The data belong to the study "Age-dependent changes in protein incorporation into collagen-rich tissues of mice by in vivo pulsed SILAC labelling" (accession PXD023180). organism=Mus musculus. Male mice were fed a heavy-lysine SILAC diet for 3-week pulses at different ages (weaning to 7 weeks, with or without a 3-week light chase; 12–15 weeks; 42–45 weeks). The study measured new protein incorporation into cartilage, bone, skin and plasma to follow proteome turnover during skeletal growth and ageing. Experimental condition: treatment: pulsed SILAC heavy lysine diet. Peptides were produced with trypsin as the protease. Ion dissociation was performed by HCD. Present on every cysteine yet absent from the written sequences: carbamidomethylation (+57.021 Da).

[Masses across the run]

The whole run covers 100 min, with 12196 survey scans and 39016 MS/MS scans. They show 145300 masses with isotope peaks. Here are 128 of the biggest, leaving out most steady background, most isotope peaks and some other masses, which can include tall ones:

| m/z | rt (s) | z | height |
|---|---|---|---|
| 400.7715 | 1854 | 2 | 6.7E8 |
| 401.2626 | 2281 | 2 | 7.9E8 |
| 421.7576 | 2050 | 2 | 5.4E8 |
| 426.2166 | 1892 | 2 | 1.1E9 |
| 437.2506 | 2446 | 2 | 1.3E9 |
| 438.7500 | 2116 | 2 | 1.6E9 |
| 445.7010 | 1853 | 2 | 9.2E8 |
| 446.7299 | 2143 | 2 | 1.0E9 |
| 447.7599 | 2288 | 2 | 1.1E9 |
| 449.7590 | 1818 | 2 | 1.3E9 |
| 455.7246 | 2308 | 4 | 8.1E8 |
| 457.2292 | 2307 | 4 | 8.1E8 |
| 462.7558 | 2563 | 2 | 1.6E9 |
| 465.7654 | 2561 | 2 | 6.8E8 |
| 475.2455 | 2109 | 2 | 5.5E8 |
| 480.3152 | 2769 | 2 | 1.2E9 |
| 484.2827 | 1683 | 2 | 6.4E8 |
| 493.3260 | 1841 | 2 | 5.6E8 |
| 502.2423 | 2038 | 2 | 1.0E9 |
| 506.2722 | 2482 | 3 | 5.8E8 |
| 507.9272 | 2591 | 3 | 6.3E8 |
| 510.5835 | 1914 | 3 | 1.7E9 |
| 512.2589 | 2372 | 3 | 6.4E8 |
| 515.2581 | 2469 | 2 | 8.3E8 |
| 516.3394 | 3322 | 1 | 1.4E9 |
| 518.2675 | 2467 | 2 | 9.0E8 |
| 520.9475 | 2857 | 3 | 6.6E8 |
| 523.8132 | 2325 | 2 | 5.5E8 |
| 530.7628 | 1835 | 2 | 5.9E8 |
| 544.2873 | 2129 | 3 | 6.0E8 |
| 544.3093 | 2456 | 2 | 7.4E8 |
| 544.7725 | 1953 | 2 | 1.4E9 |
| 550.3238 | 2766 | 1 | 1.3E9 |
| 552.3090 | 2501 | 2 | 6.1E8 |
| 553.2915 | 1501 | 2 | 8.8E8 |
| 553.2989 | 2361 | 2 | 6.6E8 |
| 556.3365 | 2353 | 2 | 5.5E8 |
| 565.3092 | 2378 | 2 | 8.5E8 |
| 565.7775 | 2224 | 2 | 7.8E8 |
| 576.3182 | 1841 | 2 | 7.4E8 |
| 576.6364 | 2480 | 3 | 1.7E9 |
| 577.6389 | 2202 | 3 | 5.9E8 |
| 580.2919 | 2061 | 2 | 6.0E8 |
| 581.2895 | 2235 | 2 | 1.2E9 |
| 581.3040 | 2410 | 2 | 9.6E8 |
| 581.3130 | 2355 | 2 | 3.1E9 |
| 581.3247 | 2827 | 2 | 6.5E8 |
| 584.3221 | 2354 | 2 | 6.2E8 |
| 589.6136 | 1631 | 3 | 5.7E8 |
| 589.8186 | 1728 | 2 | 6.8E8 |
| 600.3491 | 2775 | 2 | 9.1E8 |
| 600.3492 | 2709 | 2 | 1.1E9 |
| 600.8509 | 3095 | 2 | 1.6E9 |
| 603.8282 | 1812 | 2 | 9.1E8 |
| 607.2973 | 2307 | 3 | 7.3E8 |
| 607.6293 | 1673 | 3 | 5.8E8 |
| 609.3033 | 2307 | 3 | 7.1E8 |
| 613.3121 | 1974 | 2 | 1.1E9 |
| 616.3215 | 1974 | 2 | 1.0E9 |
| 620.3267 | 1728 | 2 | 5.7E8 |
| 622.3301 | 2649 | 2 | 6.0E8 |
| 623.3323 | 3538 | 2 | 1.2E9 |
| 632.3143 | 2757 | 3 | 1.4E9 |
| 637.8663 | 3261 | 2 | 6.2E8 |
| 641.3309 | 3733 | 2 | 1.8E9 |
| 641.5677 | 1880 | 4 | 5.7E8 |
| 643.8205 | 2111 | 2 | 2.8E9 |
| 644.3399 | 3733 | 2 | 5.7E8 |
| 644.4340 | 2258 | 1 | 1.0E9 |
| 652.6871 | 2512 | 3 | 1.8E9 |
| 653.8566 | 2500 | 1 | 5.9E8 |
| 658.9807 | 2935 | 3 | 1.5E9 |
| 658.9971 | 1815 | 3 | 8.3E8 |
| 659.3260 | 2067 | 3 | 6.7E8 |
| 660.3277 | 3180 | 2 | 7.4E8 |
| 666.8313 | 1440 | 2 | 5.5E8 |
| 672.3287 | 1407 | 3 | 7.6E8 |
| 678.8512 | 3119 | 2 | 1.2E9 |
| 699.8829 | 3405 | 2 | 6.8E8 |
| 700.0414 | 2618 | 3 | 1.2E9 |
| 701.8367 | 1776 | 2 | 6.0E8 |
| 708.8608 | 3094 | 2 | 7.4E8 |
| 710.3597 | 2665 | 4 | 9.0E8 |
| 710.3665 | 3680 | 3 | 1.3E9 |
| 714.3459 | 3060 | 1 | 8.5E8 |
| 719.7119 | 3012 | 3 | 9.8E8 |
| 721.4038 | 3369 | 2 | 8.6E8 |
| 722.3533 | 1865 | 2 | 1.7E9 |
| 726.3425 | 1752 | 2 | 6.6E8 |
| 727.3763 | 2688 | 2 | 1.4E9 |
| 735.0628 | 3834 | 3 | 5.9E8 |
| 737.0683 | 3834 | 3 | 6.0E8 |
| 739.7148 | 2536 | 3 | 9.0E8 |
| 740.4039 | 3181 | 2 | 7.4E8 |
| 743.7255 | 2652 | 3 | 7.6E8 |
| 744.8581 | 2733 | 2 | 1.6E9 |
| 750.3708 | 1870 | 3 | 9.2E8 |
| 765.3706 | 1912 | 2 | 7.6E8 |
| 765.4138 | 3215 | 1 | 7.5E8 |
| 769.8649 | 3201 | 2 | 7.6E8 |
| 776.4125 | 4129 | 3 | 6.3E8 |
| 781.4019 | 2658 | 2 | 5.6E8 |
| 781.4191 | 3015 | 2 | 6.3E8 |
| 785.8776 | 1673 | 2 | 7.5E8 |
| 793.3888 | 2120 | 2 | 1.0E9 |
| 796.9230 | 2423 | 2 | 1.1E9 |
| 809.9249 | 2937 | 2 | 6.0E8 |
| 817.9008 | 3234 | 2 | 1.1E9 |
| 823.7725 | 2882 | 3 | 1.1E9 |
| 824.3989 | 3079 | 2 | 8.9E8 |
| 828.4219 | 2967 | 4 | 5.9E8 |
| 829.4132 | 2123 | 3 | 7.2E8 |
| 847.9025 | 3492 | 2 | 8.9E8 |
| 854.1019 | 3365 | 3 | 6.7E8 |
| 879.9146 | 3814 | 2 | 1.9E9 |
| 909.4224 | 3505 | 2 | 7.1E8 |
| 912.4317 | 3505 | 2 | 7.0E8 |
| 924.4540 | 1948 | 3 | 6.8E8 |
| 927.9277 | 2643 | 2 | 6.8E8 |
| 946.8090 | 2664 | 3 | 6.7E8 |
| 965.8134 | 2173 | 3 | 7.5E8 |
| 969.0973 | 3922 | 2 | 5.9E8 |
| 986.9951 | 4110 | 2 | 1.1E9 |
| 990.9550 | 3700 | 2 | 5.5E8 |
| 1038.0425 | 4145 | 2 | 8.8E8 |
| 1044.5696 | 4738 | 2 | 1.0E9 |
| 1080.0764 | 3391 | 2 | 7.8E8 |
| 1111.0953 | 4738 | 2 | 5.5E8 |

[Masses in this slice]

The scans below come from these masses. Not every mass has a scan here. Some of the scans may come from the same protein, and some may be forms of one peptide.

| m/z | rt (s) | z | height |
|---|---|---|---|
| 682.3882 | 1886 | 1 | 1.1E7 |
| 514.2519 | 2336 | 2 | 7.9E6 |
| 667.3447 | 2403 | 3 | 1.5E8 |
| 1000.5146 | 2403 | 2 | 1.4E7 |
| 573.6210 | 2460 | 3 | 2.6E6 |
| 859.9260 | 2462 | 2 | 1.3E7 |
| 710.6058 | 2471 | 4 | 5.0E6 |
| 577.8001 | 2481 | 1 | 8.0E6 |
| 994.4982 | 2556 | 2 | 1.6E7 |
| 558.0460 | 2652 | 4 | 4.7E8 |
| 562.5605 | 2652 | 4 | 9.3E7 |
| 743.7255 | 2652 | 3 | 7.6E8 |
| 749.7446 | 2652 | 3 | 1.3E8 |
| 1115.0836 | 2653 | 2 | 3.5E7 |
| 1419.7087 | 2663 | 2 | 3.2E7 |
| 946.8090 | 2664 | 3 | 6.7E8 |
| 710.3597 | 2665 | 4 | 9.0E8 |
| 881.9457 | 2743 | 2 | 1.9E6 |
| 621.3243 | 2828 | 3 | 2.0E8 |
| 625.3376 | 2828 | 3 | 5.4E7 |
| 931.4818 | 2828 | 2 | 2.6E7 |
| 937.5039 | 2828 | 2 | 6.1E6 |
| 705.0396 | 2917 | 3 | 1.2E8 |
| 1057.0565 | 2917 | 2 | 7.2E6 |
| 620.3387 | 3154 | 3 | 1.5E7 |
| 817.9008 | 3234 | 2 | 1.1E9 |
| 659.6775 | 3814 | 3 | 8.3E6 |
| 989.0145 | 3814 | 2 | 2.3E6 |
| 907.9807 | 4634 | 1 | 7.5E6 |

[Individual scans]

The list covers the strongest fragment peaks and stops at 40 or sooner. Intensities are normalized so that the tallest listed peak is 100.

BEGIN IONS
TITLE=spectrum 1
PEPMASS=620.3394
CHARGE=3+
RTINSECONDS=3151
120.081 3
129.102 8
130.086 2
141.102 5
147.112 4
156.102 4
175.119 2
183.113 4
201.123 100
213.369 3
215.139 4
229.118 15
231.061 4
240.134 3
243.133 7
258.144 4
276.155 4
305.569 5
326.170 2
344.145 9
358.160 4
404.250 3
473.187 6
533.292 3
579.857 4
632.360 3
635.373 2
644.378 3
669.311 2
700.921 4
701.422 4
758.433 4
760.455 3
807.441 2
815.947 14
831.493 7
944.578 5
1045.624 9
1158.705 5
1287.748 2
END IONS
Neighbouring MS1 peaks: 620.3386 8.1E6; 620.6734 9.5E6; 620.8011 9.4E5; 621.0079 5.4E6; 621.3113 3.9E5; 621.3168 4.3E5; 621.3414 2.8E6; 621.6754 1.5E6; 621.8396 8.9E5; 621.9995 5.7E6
Proposed sequence: DIDDLELTLAKVEKEK
Match confidence: 99%
Runners-up: none in contention
Source protein: Myosin-1 (Myh1, Q5SX40) (or a close relative)
Marked peaks:
147.112: y1
276.155: y2
404.250: y3
533.292: y4
632.360: y5
760.455: y6
831.493: y7
944.578: y8
1045.624: y9
1158.705: y10
579.857: y10 2+
1287.748: y11
644.378: y11 2+
700.921: y12 2+
758.433: y13 2+
815.947: y14 2+
229.118: b2
344.145: b3
129.102: y1-H2O
130.086: y1-NH3
258.144: y2-H2O
635.373: y11-H2O 2+
807.441: y14-NH3 2+
201.123: a2
215.139: int. LT
231.061: int. DD
243.133: int. LE
358.160: int. DLE
473.187: int. DDLE
701.422: y12 2+ iso1

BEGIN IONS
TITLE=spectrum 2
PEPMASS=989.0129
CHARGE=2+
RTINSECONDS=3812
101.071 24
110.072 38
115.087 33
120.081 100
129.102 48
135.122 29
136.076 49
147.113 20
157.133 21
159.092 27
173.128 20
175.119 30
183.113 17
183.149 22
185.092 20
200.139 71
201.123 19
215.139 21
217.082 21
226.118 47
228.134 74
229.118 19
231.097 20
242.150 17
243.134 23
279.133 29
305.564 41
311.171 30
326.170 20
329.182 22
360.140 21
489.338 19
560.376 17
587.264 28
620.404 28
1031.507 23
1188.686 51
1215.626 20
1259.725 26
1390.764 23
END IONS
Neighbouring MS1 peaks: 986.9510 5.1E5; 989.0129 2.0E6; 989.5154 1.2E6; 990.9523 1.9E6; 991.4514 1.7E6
Proposed sequence: NLTEEMAGLDETIAKLTK
Match confidence: 90%
Runners-up: none in contention
Source protein: Myosin-1 (Myh1, Q5SX40) (or a close relative)
Marked peaks:
147.113: y1
489.338: y4
560.376: y5
1188.686: y11
1259.725: y12
1390.764: y13
228.134: b2
329.182: b3
587.264: b5
129.102: y1-H2O
311.171: b3-H2O
200.139: a2
242.150: int. AGL
360.140: int. TEE

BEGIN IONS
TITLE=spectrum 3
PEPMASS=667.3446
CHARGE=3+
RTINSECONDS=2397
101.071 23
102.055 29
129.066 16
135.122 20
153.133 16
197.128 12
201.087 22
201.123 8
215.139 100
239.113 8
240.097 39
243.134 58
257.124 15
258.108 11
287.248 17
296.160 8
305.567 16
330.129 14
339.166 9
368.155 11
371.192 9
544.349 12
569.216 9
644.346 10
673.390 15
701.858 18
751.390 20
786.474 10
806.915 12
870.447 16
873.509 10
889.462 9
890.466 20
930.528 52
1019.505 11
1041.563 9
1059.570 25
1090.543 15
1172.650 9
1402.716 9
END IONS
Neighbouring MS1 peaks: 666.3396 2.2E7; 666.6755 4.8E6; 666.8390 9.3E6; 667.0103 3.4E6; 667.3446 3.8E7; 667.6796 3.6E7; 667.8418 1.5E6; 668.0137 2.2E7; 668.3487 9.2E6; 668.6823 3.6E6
Proposed sequence: LEQQVDDLEGSLEQEK[Label:13C(6)]K[Label:13C(6)]
Match confidence: 99%
Runners-up: none in contention
Source protein: Myosin-1 (Myh1, Q5SX40) (or a close relative)
Marked peaks:
153.133: y1
287.248: y2
544.349: y4
673.390: y5
786.474: y6
873.509: y7
930.528: y8
1059.570: y9
1172.650: y10
644.346: y11 2+
1402.716: y12
701.858: y12 2+
751.390: y13 2+
243.134: b2
371.192: b3
135.122: y1-H2O
1041.563: y9-H2O
806.915: y14-NH3 2+
870.447: y15-H2O 2+
215.139: a2
201.123: int. SL
240.097: int. EQ-H2O
257.124: int. QQ
258.108: int. EQ
330.129: int. VDD
101.071: Q immonium
102.055: E immonium

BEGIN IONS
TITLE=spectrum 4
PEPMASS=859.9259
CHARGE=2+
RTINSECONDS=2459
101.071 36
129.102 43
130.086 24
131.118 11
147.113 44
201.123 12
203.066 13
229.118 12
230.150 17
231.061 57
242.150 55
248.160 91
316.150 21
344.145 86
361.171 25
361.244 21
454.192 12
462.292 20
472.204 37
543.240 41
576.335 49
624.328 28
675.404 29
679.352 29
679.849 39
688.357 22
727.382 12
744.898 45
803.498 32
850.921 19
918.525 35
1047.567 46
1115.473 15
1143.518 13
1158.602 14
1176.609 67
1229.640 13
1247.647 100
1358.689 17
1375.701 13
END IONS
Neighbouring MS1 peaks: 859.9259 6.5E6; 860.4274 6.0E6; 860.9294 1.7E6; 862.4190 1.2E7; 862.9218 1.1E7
Proposed sequence: DDLQAEEDKVNTLTK
Match confidence: 99%
Runners-up: none in contention
Source protein: Myosin-1 (Myh1, Q5SX40) (or a close relative)
Marked peaks:
147.113: y1
248.160: y2
361.244: y3
462.292: y4
576.335: y5
675.404: y6
803.498: y7
918.525: y8
1047.567: y9
1176.609: y10
1247.647: y11
624.328: y11 2+
1375.701: y12
688.357: y12 2+
744.898: y13 2+
231.061: b2
344.145: b3
472.204: b4
543.240: b5
1143.518: b10
129.102: y1-H2O
130.086: y1-NH3
230.150: y2-H2O
1158.602: y10-H2O
1229.640: y11-H2O
1358.689: y12-NH3
679.352: y12-H2O 2+
679.849: y12-NH3 2+
454.192: b4-H2O
203.066: a2
316.150: a3
850.921: p-H2O 2+
201.123: int. DL-CO
229.118: int. DL
242.150: int. LQ
101.071: Q immonium

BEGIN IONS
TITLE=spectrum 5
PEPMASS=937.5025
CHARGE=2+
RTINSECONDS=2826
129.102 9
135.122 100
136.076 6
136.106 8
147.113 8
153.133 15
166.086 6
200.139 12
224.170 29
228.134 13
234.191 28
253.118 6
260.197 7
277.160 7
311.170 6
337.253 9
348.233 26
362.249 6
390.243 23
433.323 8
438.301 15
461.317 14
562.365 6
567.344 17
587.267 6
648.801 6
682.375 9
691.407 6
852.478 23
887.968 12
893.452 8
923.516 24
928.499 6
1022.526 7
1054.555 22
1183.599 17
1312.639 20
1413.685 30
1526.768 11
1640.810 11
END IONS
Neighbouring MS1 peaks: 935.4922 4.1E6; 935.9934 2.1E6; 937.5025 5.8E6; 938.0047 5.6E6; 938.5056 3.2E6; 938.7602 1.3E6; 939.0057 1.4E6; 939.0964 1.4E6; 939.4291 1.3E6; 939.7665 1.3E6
Proposed sequence: VK[Label:13C(6)]NLTEEMAGLDETIAK[Label:13C(6)]
Match confidence: 99%
Runners-up: none in contention
Source protein: Myosin-1 (Myh1, Q5SX40) (or a close relative)
Marked peaks:
153.133: y1
224.170: y2
337.253: y3
438.301: y4
567.344: y5
682.375: y6
852.478: y8
923.516: y9
1054.555: y10
1183.599: y11
1312.639: y12
1413.685: y13
1526.768: y14
1640.810: y15
887.968: y16 2+
234.191: b2
348.233: b3
461.317: b4
562.365: b5
691.407: b6
1022.526: b9
135.122: y1-H2O
136.106: y1-NH3
433.323: a4
928.499: p-H2O 2+
200.139: int. NL-CO
228.134: int. NL
362.249: int. K[Label:13C(6)]NL

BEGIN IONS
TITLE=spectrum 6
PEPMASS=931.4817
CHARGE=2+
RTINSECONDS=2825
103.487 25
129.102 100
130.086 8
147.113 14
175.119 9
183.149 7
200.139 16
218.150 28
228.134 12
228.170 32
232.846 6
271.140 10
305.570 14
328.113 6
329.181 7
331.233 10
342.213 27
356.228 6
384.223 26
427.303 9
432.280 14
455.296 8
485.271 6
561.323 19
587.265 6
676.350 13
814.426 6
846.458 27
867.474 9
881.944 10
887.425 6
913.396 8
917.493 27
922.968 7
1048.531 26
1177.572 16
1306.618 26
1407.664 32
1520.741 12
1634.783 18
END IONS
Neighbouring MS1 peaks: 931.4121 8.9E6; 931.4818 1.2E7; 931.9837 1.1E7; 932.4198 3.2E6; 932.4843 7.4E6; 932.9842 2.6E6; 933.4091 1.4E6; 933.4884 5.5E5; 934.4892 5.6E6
Proposed sequence: VKNLTEEMAGLDETIAK
Match confidence: 99%
Runners-up: none in contention
Source protein: Myosin-1 (Myh1, Q5SX40) (or a close relative)
Marked peaks:
147.113: y1
218.150: y2
331.233: y3
432.280: y4
561.323: y5
676.350: y6
846.458: y8
917.493: y9
1048.531: y10
1177.572: y11
1306.618: y12
1407.664: y13
1520.741: y14
1634.783: y15
881.944: y16 2+
228.170: b2
342.213: b3
455.296: b4
814.426: b7
129.102: y1-H2O
130.086: y1-NH3
200.139: y2-H2O
427.303: a4
922.968: p-NH3 2+
228.134: int. NL
329.181: int. NLT
356.228: int. KNL

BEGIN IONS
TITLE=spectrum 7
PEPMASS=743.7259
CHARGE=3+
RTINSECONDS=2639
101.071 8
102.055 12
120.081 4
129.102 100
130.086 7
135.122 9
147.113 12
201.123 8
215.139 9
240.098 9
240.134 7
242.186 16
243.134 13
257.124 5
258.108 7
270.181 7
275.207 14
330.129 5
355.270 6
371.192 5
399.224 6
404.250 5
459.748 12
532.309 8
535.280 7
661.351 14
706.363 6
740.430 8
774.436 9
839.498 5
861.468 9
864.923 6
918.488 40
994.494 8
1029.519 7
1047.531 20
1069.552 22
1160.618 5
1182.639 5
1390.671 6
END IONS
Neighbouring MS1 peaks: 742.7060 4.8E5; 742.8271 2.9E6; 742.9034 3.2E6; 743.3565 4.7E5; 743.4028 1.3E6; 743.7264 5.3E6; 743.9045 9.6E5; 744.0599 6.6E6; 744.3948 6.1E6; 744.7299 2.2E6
Proposed sequence: IKLEQQVDDLEGSLEQEKK
Match confidence: 99%
Runners-up: none in contention
Source protein: Myosin-1 (Myh1, Q5SX40) (or a close relative)
Marked peaks:
147.113: y1
275.207: y2
404.250: y3
532.309: y4
661.351: y5
774.436: y6
861.468: y7
918.488: y8
459.748: y8 2+
1047.531: y9
1160.618: y10
1390.671: y12
994.494: y17 2+
242.186: b2
355.270: b3
740.430: b6
839.498: b7
1069.552: b9
535.280: b9 2+
1182.639: b10
129.102: y1-H2O
130.086: y1-NH3
1029.519: y9-H2O
864.923: y15-NH3 2+
201.123: int. SL
215.139: int. LE-CO
240.098: int. EQ-H2O
243.134: int. LE
257.124: int. QQ
258.108: int. EQ
330.129: int. VDD
371.192: int. LEQ
101.071: Q immonium
102.055: E immonium

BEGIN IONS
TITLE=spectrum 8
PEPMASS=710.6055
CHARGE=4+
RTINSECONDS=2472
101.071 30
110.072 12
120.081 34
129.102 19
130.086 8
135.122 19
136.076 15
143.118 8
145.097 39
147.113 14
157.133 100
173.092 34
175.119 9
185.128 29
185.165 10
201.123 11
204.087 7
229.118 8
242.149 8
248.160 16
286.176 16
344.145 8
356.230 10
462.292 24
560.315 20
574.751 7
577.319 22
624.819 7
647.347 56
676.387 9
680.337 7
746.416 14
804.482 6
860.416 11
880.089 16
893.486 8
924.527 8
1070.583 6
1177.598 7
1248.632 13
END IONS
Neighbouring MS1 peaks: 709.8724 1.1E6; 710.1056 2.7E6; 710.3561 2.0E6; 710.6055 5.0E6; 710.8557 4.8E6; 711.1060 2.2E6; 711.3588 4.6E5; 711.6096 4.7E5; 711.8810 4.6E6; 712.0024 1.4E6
Against scan 4, this peptide measures about 1120.56 Da heavier. Recurring here: scan 4's y1, y2 and y4.
Proposed sequence: ALQEAHQQTLDDLQAEEDKVN[Deamidated]TLTK
Match confidence: 90%
Runners-up: none in contention
Source protein: Myosin-1 (Myh1, Q5SX40) (or a close relative)
Marked peaks:
147.113: y1
248.160: y2
462.292: y4
577.319: y5
676.387: y6
804.482: y7
1177.598: y10
1248.632: y11
624.819: y11 2+
860.416: y15 2+
185.128: b2
129.102: y1-H2O
130.086: y1-NH3
680.337: y12-NH3 2+
157.133: a2
201.123: int. LD-CO
229.118: int. LD
242.149: int. LQ
344.145: int. LDD
101.071: Q immonium
110.072: H immonium

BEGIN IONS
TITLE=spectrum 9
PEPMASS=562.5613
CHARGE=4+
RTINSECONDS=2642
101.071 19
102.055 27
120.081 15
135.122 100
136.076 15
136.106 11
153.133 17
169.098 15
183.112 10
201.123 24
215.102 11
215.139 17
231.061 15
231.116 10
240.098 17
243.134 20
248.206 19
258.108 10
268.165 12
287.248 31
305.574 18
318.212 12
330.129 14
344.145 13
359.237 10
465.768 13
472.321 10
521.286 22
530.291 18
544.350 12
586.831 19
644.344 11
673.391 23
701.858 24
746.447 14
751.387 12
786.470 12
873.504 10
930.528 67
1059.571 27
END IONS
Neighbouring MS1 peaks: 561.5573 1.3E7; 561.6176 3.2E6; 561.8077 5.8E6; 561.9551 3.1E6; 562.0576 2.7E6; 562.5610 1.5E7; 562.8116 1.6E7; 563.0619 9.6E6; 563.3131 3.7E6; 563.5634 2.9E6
Relative to scan 3, this peptide measures about 247.20 Da heavier. Recurring here: scan 3's y5, y6, y7, y8, y9, y11 2+, y12 2+ and y13 2+.
Proposed sequence: IK[Label:13C(6)]LEQQVDDLEGSLEQEK[Label:13C(6)]K[Label:13C(6)]
Match confidence: 99%
Runners-up: none in contention
Source protein: Myosin-1 (Myh1, Q5SX40) (or a close relative)
Marked peaks:
153.133: y1
287.248: y2
544.350: y4
673.391: y5
786.470: y6
873.504: y7
930.528: y8
465.768: y8 2+
1059.571: y9
530.291: y9 2+
586.831: y10 2+
644.344: y11 2+
701.858: y12 2+
751.387: y13 2+
248.206: b2
746.447: b6
135.122: y1-H2O
136.106: y1-NH3
521.286: y9-H2O 2+
472.321: b4-H2O
183.112: int. SL-H2O
201.123: int. SL
215.102: int. VD
215.139: int. LE-CO
231.061: int. DD
240.098: int. EQ-H2O
243.134: int. LE
258.108: int. EQ
330.129: int. VDD
344.145: int. DDL
101.071: Q immonium
102.055: E immonium

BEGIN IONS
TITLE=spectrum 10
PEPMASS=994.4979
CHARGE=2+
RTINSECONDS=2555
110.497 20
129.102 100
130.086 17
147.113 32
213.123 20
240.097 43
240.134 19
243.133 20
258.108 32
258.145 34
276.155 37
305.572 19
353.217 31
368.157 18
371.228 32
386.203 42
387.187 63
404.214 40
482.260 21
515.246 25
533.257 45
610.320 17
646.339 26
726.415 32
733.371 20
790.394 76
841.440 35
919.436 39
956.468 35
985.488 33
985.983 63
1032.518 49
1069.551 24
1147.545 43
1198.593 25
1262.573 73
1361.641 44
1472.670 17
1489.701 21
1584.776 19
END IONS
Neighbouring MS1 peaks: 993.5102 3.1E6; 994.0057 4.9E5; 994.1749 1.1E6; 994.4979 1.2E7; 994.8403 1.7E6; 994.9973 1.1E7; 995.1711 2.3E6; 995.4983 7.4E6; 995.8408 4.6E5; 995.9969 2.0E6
Against scan 7, the neutral mass is about 241.17 Da lighter. Recurring here: scan 7's y1. Moved by the same mass: scan 7's y6 to 533.257 (y4 here), y10 to 919.436 (y8 here).
Proposed sequence: KLEQQVDDLEGSLEQEK
Match confidence: 99%
Runners-up: none in contention
Source protein: Myosin-1 (Myh1, Q5SX40) (or a close relative)
Marked peaks:
147.113: y1
276.155: y2
404.214: y3
533.257: y4
646.339: y5
733.371: y6
790.394: y7
919.436: y8
1032.518: y9
1147.545: y10
1262.573: y11
1361.641: y12
1489.701: y13
371.228: b3
726.415: b6
841.440: b7
956.468: b8
1069.551: b9
1198.593: b10
1584.776: b14
129.102: y1-H2O
130.086: y1-NH3
258.145: y2-H2O
386.203: y3-H2O
387.187: y3-NH3
515.246: y4-H2O
1472.670: y13-NH3
353.217: b3-H2O
482.260: b4-NH3
610.320: b5-NH3
985.488: p-H2O 2+
985.983: p-NH3 2+
240.097: int. EQ-H2O
243.133: int. LE
258.108: int. EQ

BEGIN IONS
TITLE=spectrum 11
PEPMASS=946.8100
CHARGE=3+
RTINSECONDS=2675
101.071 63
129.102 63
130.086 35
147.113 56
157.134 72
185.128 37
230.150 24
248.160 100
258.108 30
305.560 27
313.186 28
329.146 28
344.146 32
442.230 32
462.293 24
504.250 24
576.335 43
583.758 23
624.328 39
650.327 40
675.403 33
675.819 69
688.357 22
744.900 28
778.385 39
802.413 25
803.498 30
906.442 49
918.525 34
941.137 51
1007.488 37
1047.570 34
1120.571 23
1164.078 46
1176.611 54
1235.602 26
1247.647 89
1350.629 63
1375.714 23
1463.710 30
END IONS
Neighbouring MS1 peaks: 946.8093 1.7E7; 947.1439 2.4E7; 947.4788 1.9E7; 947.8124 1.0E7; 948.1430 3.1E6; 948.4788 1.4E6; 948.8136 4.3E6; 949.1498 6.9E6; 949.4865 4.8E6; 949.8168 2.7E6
Against scan 8, this peptide measures about 0.98 Da lighter. Shared peaks include scan 8's b2, y1, y2 and y4. Shifted by that mass: that scan's y5 to 576.335, y6 to 675.403, y7 to 803.498, y10 to 1176.611, y11 to 1247.647.
Proposed sequence: ALQEAHQQTLDDLQAEEDKVNTLTK
Match confidence: 99%
Runners-up: none in contention
Source protein: Myosin-1 (Myh1, Q5SX40) (or a close relative)
Marked peaks:
147.113: y1
248.160: y2
462.293: y4
576.335: y5
675.403: y6
803.498: y7
918.525: y8
1047.570: y9
1176.611: y10
1247.647: y11
624.328: y11 2+
1375.714: y12
688.357: y12 2+
744.900: y13 2+
802.413: y14 2+
185.128: b2
313.186: b3
442.230: b4
650.327: b6
778.385: b7
906.442: b8
1007.488: b9
504.250: b9 2+
1120.571: b10
1235.602: b11
1350.629: b12
675.819: b12 2+
1463.710: b13
129.102: y1-H2O
130.086: y1-NH3
230.150: y2-H2O
157.134: a2
941.137: p-NH3 3+
258.108: int. QE
329.146: int. QEA
344.146: int. LDD
101.071: Q immonium

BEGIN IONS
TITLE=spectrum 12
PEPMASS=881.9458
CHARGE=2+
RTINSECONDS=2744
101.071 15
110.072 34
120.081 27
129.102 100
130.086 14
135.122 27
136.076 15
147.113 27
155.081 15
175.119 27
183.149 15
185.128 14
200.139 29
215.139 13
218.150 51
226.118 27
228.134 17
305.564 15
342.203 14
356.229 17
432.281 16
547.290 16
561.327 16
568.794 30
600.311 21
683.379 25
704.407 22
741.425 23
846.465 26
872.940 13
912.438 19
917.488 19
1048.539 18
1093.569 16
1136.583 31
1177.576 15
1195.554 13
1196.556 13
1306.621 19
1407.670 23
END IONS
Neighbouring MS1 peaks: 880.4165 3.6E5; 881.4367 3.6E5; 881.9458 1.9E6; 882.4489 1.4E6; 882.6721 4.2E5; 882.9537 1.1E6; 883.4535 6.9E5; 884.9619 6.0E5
Relative to scan 6, this peptide measures about 99.07 Da lighter. Shared peaks include scan 6's y4, y5, y8, y9, y10, y11, y12 and y13. Shifted by that mass: scan 6's b4 to 356.229 (b3 here).
Proposed sequence: KNLTEEMAGLDETIAK
Match confidence: 99%
Runners-up: none in contention
Source protein: Myosin-1 (Myh1, Q5SX40) (or a close relative)
Marked peaks:
147.113: y1
218.150: y2
432.281: y4
561.327: y5
846.465: y8
917.488: y9
1048.539: y10
1177.576: y11
1306.621: y12
1407.670: y13
356.229: b3
129.102: y1-H2O
130.086: y1-NH3
200.139: y2-H2O
226.118: b2-NH3
872.940: p-H2O 2+

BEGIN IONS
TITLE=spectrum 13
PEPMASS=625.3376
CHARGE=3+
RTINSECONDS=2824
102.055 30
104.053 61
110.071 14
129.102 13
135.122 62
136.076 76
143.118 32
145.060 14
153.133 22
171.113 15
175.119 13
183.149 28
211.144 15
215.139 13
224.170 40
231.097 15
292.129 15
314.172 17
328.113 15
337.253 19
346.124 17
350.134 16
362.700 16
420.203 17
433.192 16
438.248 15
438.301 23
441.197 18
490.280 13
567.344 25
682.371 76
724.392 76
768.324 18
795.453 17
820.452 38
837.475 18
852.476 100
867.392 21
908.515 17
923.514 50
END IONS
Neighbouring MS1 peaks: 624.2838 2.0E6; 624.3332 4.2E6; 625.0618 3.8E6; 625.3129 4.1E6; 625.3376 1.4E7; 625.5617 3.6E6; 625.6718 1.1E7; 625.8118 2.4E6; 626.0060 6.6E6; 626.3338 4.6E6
The same neutral mass as scan 5, at another charge and at about the same time. The peaks in common include scan 5's y1, y2, y3, y4, y5, y6, y8 and y9.
Proposed sequence: VK[Label:13C(6)]NLTEEMAGLDETIAK[Label:13C(6)]
Match confidence: 99%
Runners-up: none in contention
Source protein: Myosin-1 (Myh1, Q5SX40) (or a close relative)
Marked peaks:
153.133: y1
224.170: y2
337.253: y3
438.301: y4
567.344: y5
682.371: y6
795.453: y7
852.476: y8
923.514: y9
820.452: b7
135.122: y1-H2O
211.144: y4-NH3 2+
143.118: int. GL-CO
171.113: int. GL
215.139: int. LT
231.097: int. TE
328.113: int. DET-H2O
346.124: int. DET
102.055: E immonium
104.053: M immonium

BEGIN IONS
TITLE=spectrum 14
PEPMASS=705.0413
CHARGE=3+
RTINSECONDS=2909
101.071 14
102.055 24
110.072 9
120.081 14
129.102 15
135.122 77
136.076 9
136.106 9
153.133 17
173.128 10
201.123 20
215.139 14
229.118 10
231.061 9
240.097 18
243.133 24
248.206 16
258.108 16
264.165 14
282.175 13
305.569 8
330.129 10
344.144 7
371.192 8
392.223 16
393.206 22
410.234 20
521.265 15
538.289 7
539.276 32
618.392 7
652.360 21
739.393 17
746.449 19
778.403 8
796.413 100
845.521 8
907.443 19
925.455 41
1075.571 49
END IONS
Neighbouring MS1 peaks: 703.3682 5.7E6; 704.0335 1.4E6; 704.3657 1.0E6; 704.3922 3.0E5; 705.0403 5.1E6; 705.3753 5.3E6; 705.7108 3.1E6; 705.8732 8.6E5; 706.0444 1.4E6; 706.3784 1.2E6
Against scan 9, the neutral mass is about 134.11 Da lighter. The peaks in common include that scan's b2, b6 and y1. Shifted by that mass: scan 9's y4 to 410.234 (y3 here), y5 to 539.276 (y4 here), y6 to 652.360 (y5 here), y7 to 739.393 (y6 here), y8 to 796.413 (y7 here).
Proposed sequence: IK[Label:13C(6)]LEQQVDDLEGSLEQEK[Label:13C(6)]
Match confidence: 99%
Runners-up: none in contention
Source protein: Myosin-1 (Myh1, Q5SX40) (or a close relative)
Marked peaks:
153.133: y1
282.175: y2
410.234: y3
539.276: y4
652.360: y5
739.393: y6
796.413: y7
925.455: y8
248.206: b2
618.392: b5
746.449: b6
845.521: b7
1075.571: b9
538.289: b9 2+
135.122: y1-H2O
136.106: y1-NH3
264.165: y2-H2O
392.223: y3-H2O
393.206: y3-NH3
521.265: y4-H2O
778.403: y7-H2O
907.443: y8-H2O
173.128: int. SL-CO
201.123: int. SL
215.139: int. LE-CO
229.118: int. DL
231.061: int. DD
240.097: int. EQ-H2O
243.133: int. LE
258.108: int. EQ
330.129: int. VDD
344.144: int. DDL
371.192: int. LEQ
101.071: Q immonium
102.055: E immonium

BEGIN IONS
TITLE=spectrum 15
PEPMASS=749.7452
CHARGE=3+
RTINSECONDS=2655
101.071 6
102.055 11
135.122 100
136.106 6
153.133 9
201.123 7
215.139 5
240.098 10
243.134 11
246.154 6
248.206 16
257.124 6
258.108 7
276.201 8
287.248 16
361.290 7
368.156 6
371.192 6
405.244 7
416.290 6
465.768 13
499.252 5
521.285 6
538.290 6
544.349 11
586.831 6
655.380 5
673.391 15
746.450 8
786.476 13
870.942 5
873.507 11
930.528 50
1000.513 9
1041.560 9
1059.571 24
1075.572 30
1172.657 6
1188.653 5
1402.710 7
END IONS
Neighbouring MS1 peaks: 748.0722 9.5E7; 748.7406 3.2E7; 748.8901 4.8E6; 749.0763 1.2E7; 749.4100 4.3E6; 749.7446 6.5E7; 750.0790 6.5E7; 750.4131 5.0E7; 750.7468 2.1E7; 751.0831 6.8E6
The same neutral mass as scan 9, in a different charge state and at about the same time. Shared peaks include scan 9's y4, y5, y6, y7, y8, y8 2+, y9 and y10 2+.
Proposed sequence: IK[Label:13C(6)]LEQQVDDLEGSLEQEK[Label:13C(6)]K[Label:13C(6)]
Match confidence: 99%
Runners-up: none in contention
Source protein: Myosin-1 (Myh1, Q5SX40) (or a close relative)
Marked peaks:
153.133: y1
287.248: y2
416.290: y3
544.349: y4
673.391: y5
786.476: y6
873.507: y7
930.528: y8
465.768: y8 2+
1059.571: y9
1172.657: y10
586.831: y10 2+
1402.710: y12
1000.513: y17 2+
248.206: b2
361.290: b3
746.450: b6
1075.572: b9
538.290: b9 2+
1188.653: b10
135.122: y1-H2O
136.106: y1-NH3
655.380: y5-H2O
1041.560: y9-H2O
521.285: y9-H2O 2+
870.942: y15-NH3 2+
201.123: int. SL
215.139: int. LE-CO
240.098: int. EQ-H2O
243.134: int. LE
257.124: int. QQ
258.108: int. EQ
371.192: int. LEQ
499.252: int. LEQQ
101.071: Q immonium
102.055: E immonium

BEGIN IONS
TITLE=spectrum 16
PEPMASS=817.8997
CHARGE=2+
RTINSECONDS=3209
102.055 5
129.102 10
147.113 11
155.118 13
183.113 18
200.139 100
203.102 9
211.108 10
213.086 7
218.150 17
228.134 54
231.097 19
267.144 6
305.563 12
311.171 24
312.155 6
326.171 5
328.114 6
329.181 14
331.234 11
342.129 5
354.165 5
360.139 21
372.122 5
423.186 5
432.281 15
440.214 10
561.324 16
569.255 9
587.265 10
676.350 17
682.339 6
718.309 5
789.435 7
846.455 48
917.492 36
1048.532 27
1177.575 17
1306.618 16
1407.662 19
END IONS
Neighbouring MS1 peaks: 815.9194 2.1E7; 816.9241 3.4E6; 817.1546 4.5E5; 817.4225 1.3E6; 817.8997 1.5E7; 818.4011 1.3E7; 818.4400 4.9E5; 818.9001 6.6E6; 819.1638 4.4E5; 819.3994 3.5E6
Relative to scan 12, this peptide measures about 128.09 Da lighter. The peaks in common include scan 12's y4, y5, y8, y9, y10, y11, y12 and y13. Moved by the same mass: that scan's b3 to 228.134 (b2 here).
Proposed sequence: NLTEEMAGLDETIAK
Match confidence: 99%
Runners-up: none in contention
Source protein: Myosin-1 (Myh1, Q5SX40) (or a close relative)
Marked peaks:
147.113: y1
218.150: y2
331.234: y3
432.281: y4
561.324: y5
676.350: y6
789.435: y7
846.455: y8
917.492: y9
1048.532: y10
1177.575: y11
1306.618: y12
1407.662: y13
228.134: b2
329.181: b3
587.265: b5
718.309: b6
129.102: y1-H2O
211.108: b2-NH3
311.171: b3-H2O
312.155: b3-NH3
440.214: b4-H2O
569.255: b5-H2O
200.139: a2
203.102: int. TE-CO
213.086: int. TE-H2O
231.097: int. TE
342.129: int. TEE-H2O
360.139: int. TEE
102.055: E immonium

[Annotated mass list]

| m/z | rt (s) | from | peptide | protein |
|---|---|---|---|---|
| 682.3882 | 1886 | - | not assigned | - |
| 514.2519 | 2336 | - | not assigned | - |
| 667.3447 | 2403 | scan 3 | LEQQVDDLEGSLEQEK[Label:13C(6)]K[Label:13C(6)] | Myh1 (or a close relative) |
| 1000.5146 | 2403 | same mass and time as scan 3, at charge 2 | LEQQVDDLEGSLEQEK[Label:13C(6)]K[Label:13C(6)] | Myh1 (or a close relative) |
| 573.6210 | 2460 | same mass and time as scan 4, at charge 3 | DDLQAEEDKVNTLTK | Myh1 (or a close relative) |
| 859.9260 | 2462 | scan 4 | DDLQAEEDKVNTLTK | Myh1 (or a close relative) |
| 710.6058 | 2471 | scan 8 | ALQEAHQQTLDDLQAEEDKVN[Deamidated]TLTK | Myh1 (or a close relative) |
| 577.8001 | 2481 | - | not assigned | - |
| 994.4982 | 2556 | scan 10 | KLEQQVDDLEGSLEQEK | Myh1 (or a close relative) |
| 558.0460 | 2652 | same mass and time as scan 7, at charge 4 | IKLEQQVDDLEGSLEQEKK | Myh1 (or a close relative) |
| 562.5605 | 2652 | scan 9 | IK[Label:13C(6)]LEQQVDDLEGSLEQEK[Label:13C(6)]K[Label:13C(6)] | Myh1 (or a close relative) |
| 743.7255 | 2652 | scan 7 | IKLEQQVDDLEGSLEQEKK | Myh1 (or a close relative) |
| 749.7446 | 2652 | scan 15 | IK[Label:13C(6)]LEQQVDDLEGSLEQEK[Label:13C(6)]K[Label:13C(6)] | Myh1 (or a close relative) |
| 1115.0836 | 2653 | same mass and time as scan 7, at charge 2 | IKLEQQVDDLEGSLEQEKK | Myh1 (or a close relative) |
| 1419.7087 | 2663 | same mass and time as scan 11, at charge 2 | ALQEAHQQTLDDLQAEEDKVNTLTK | Myh1 (or a close relative) |
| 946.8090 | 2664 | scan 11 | ALQEAHQQTLDDLQAEEDKVNTLTK | Myh1 (or a close relative) |
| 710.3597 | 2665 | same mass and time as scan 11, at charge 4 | ALQEAHQQTLDDLQAEEDKVNTLTK | Myh1 (or a close relative) |
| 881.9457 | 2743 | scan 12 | KNLTEEMAGLDETIAK | Myh1 (or a close relative) |
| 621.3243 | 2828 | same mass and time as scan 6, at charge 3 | VKNLTEEMAGLDETIAK | Myh1 (or a close relative) |
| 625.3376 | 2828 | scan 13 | VK[Label:13C(6)]NLTEEMAGLDETIAK[Label:13C(6)] | Myh1 (or a close relative) |
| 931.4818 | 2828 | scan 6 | VKNLTEEMAGLDETIAK | Myh1 (or a close relative) |
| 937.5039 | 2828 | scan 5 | VK[Label:13C(6)]NLTEEMAGLDETIAK[Label:13C(6)] | Myh1 (or a close relative) |
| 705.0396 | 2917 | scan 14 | IK[Label:13C(6)]LEQQVDDLEGSLEQEK[Label:13C(6)] | Myh1 (or a close relative) |
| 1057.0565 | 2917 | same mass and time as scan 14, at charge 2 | IK[Label:13C(6)]LEQQVDDLEGSLEQEK[Label:13C(6)] | Myh1 (or a close relative) |
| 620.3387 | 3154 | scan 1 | DIDDLELTLAKVEKEK | Myh1 (or a close relative) |
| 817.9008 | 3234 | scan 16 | NLTEEMAGLDETIAK | Myh1 (or a close relative) |
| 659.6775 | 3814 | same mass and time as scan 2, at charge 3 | NLTEEMAGLDETIAKLTK | Myh1 (or a close relative) |
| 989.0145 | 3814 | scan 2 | NLTEEMAGLDETIAKLTK | Myh1 (or a close relative) |
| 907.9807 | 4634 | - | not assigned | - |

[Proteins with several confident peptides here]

- Scans 1, 2, 3, 4, 5, 6, 7, 8, 9, 10, 11, 12, 13, 14, 15 and 16: 11 peptides of Myosin-1 (Myh1, Q5SX40). These scans cover residues 960-975, 982-1001, 1005-1029 and 1032-1050 of its 1942 residues. Each could also come from a close relative.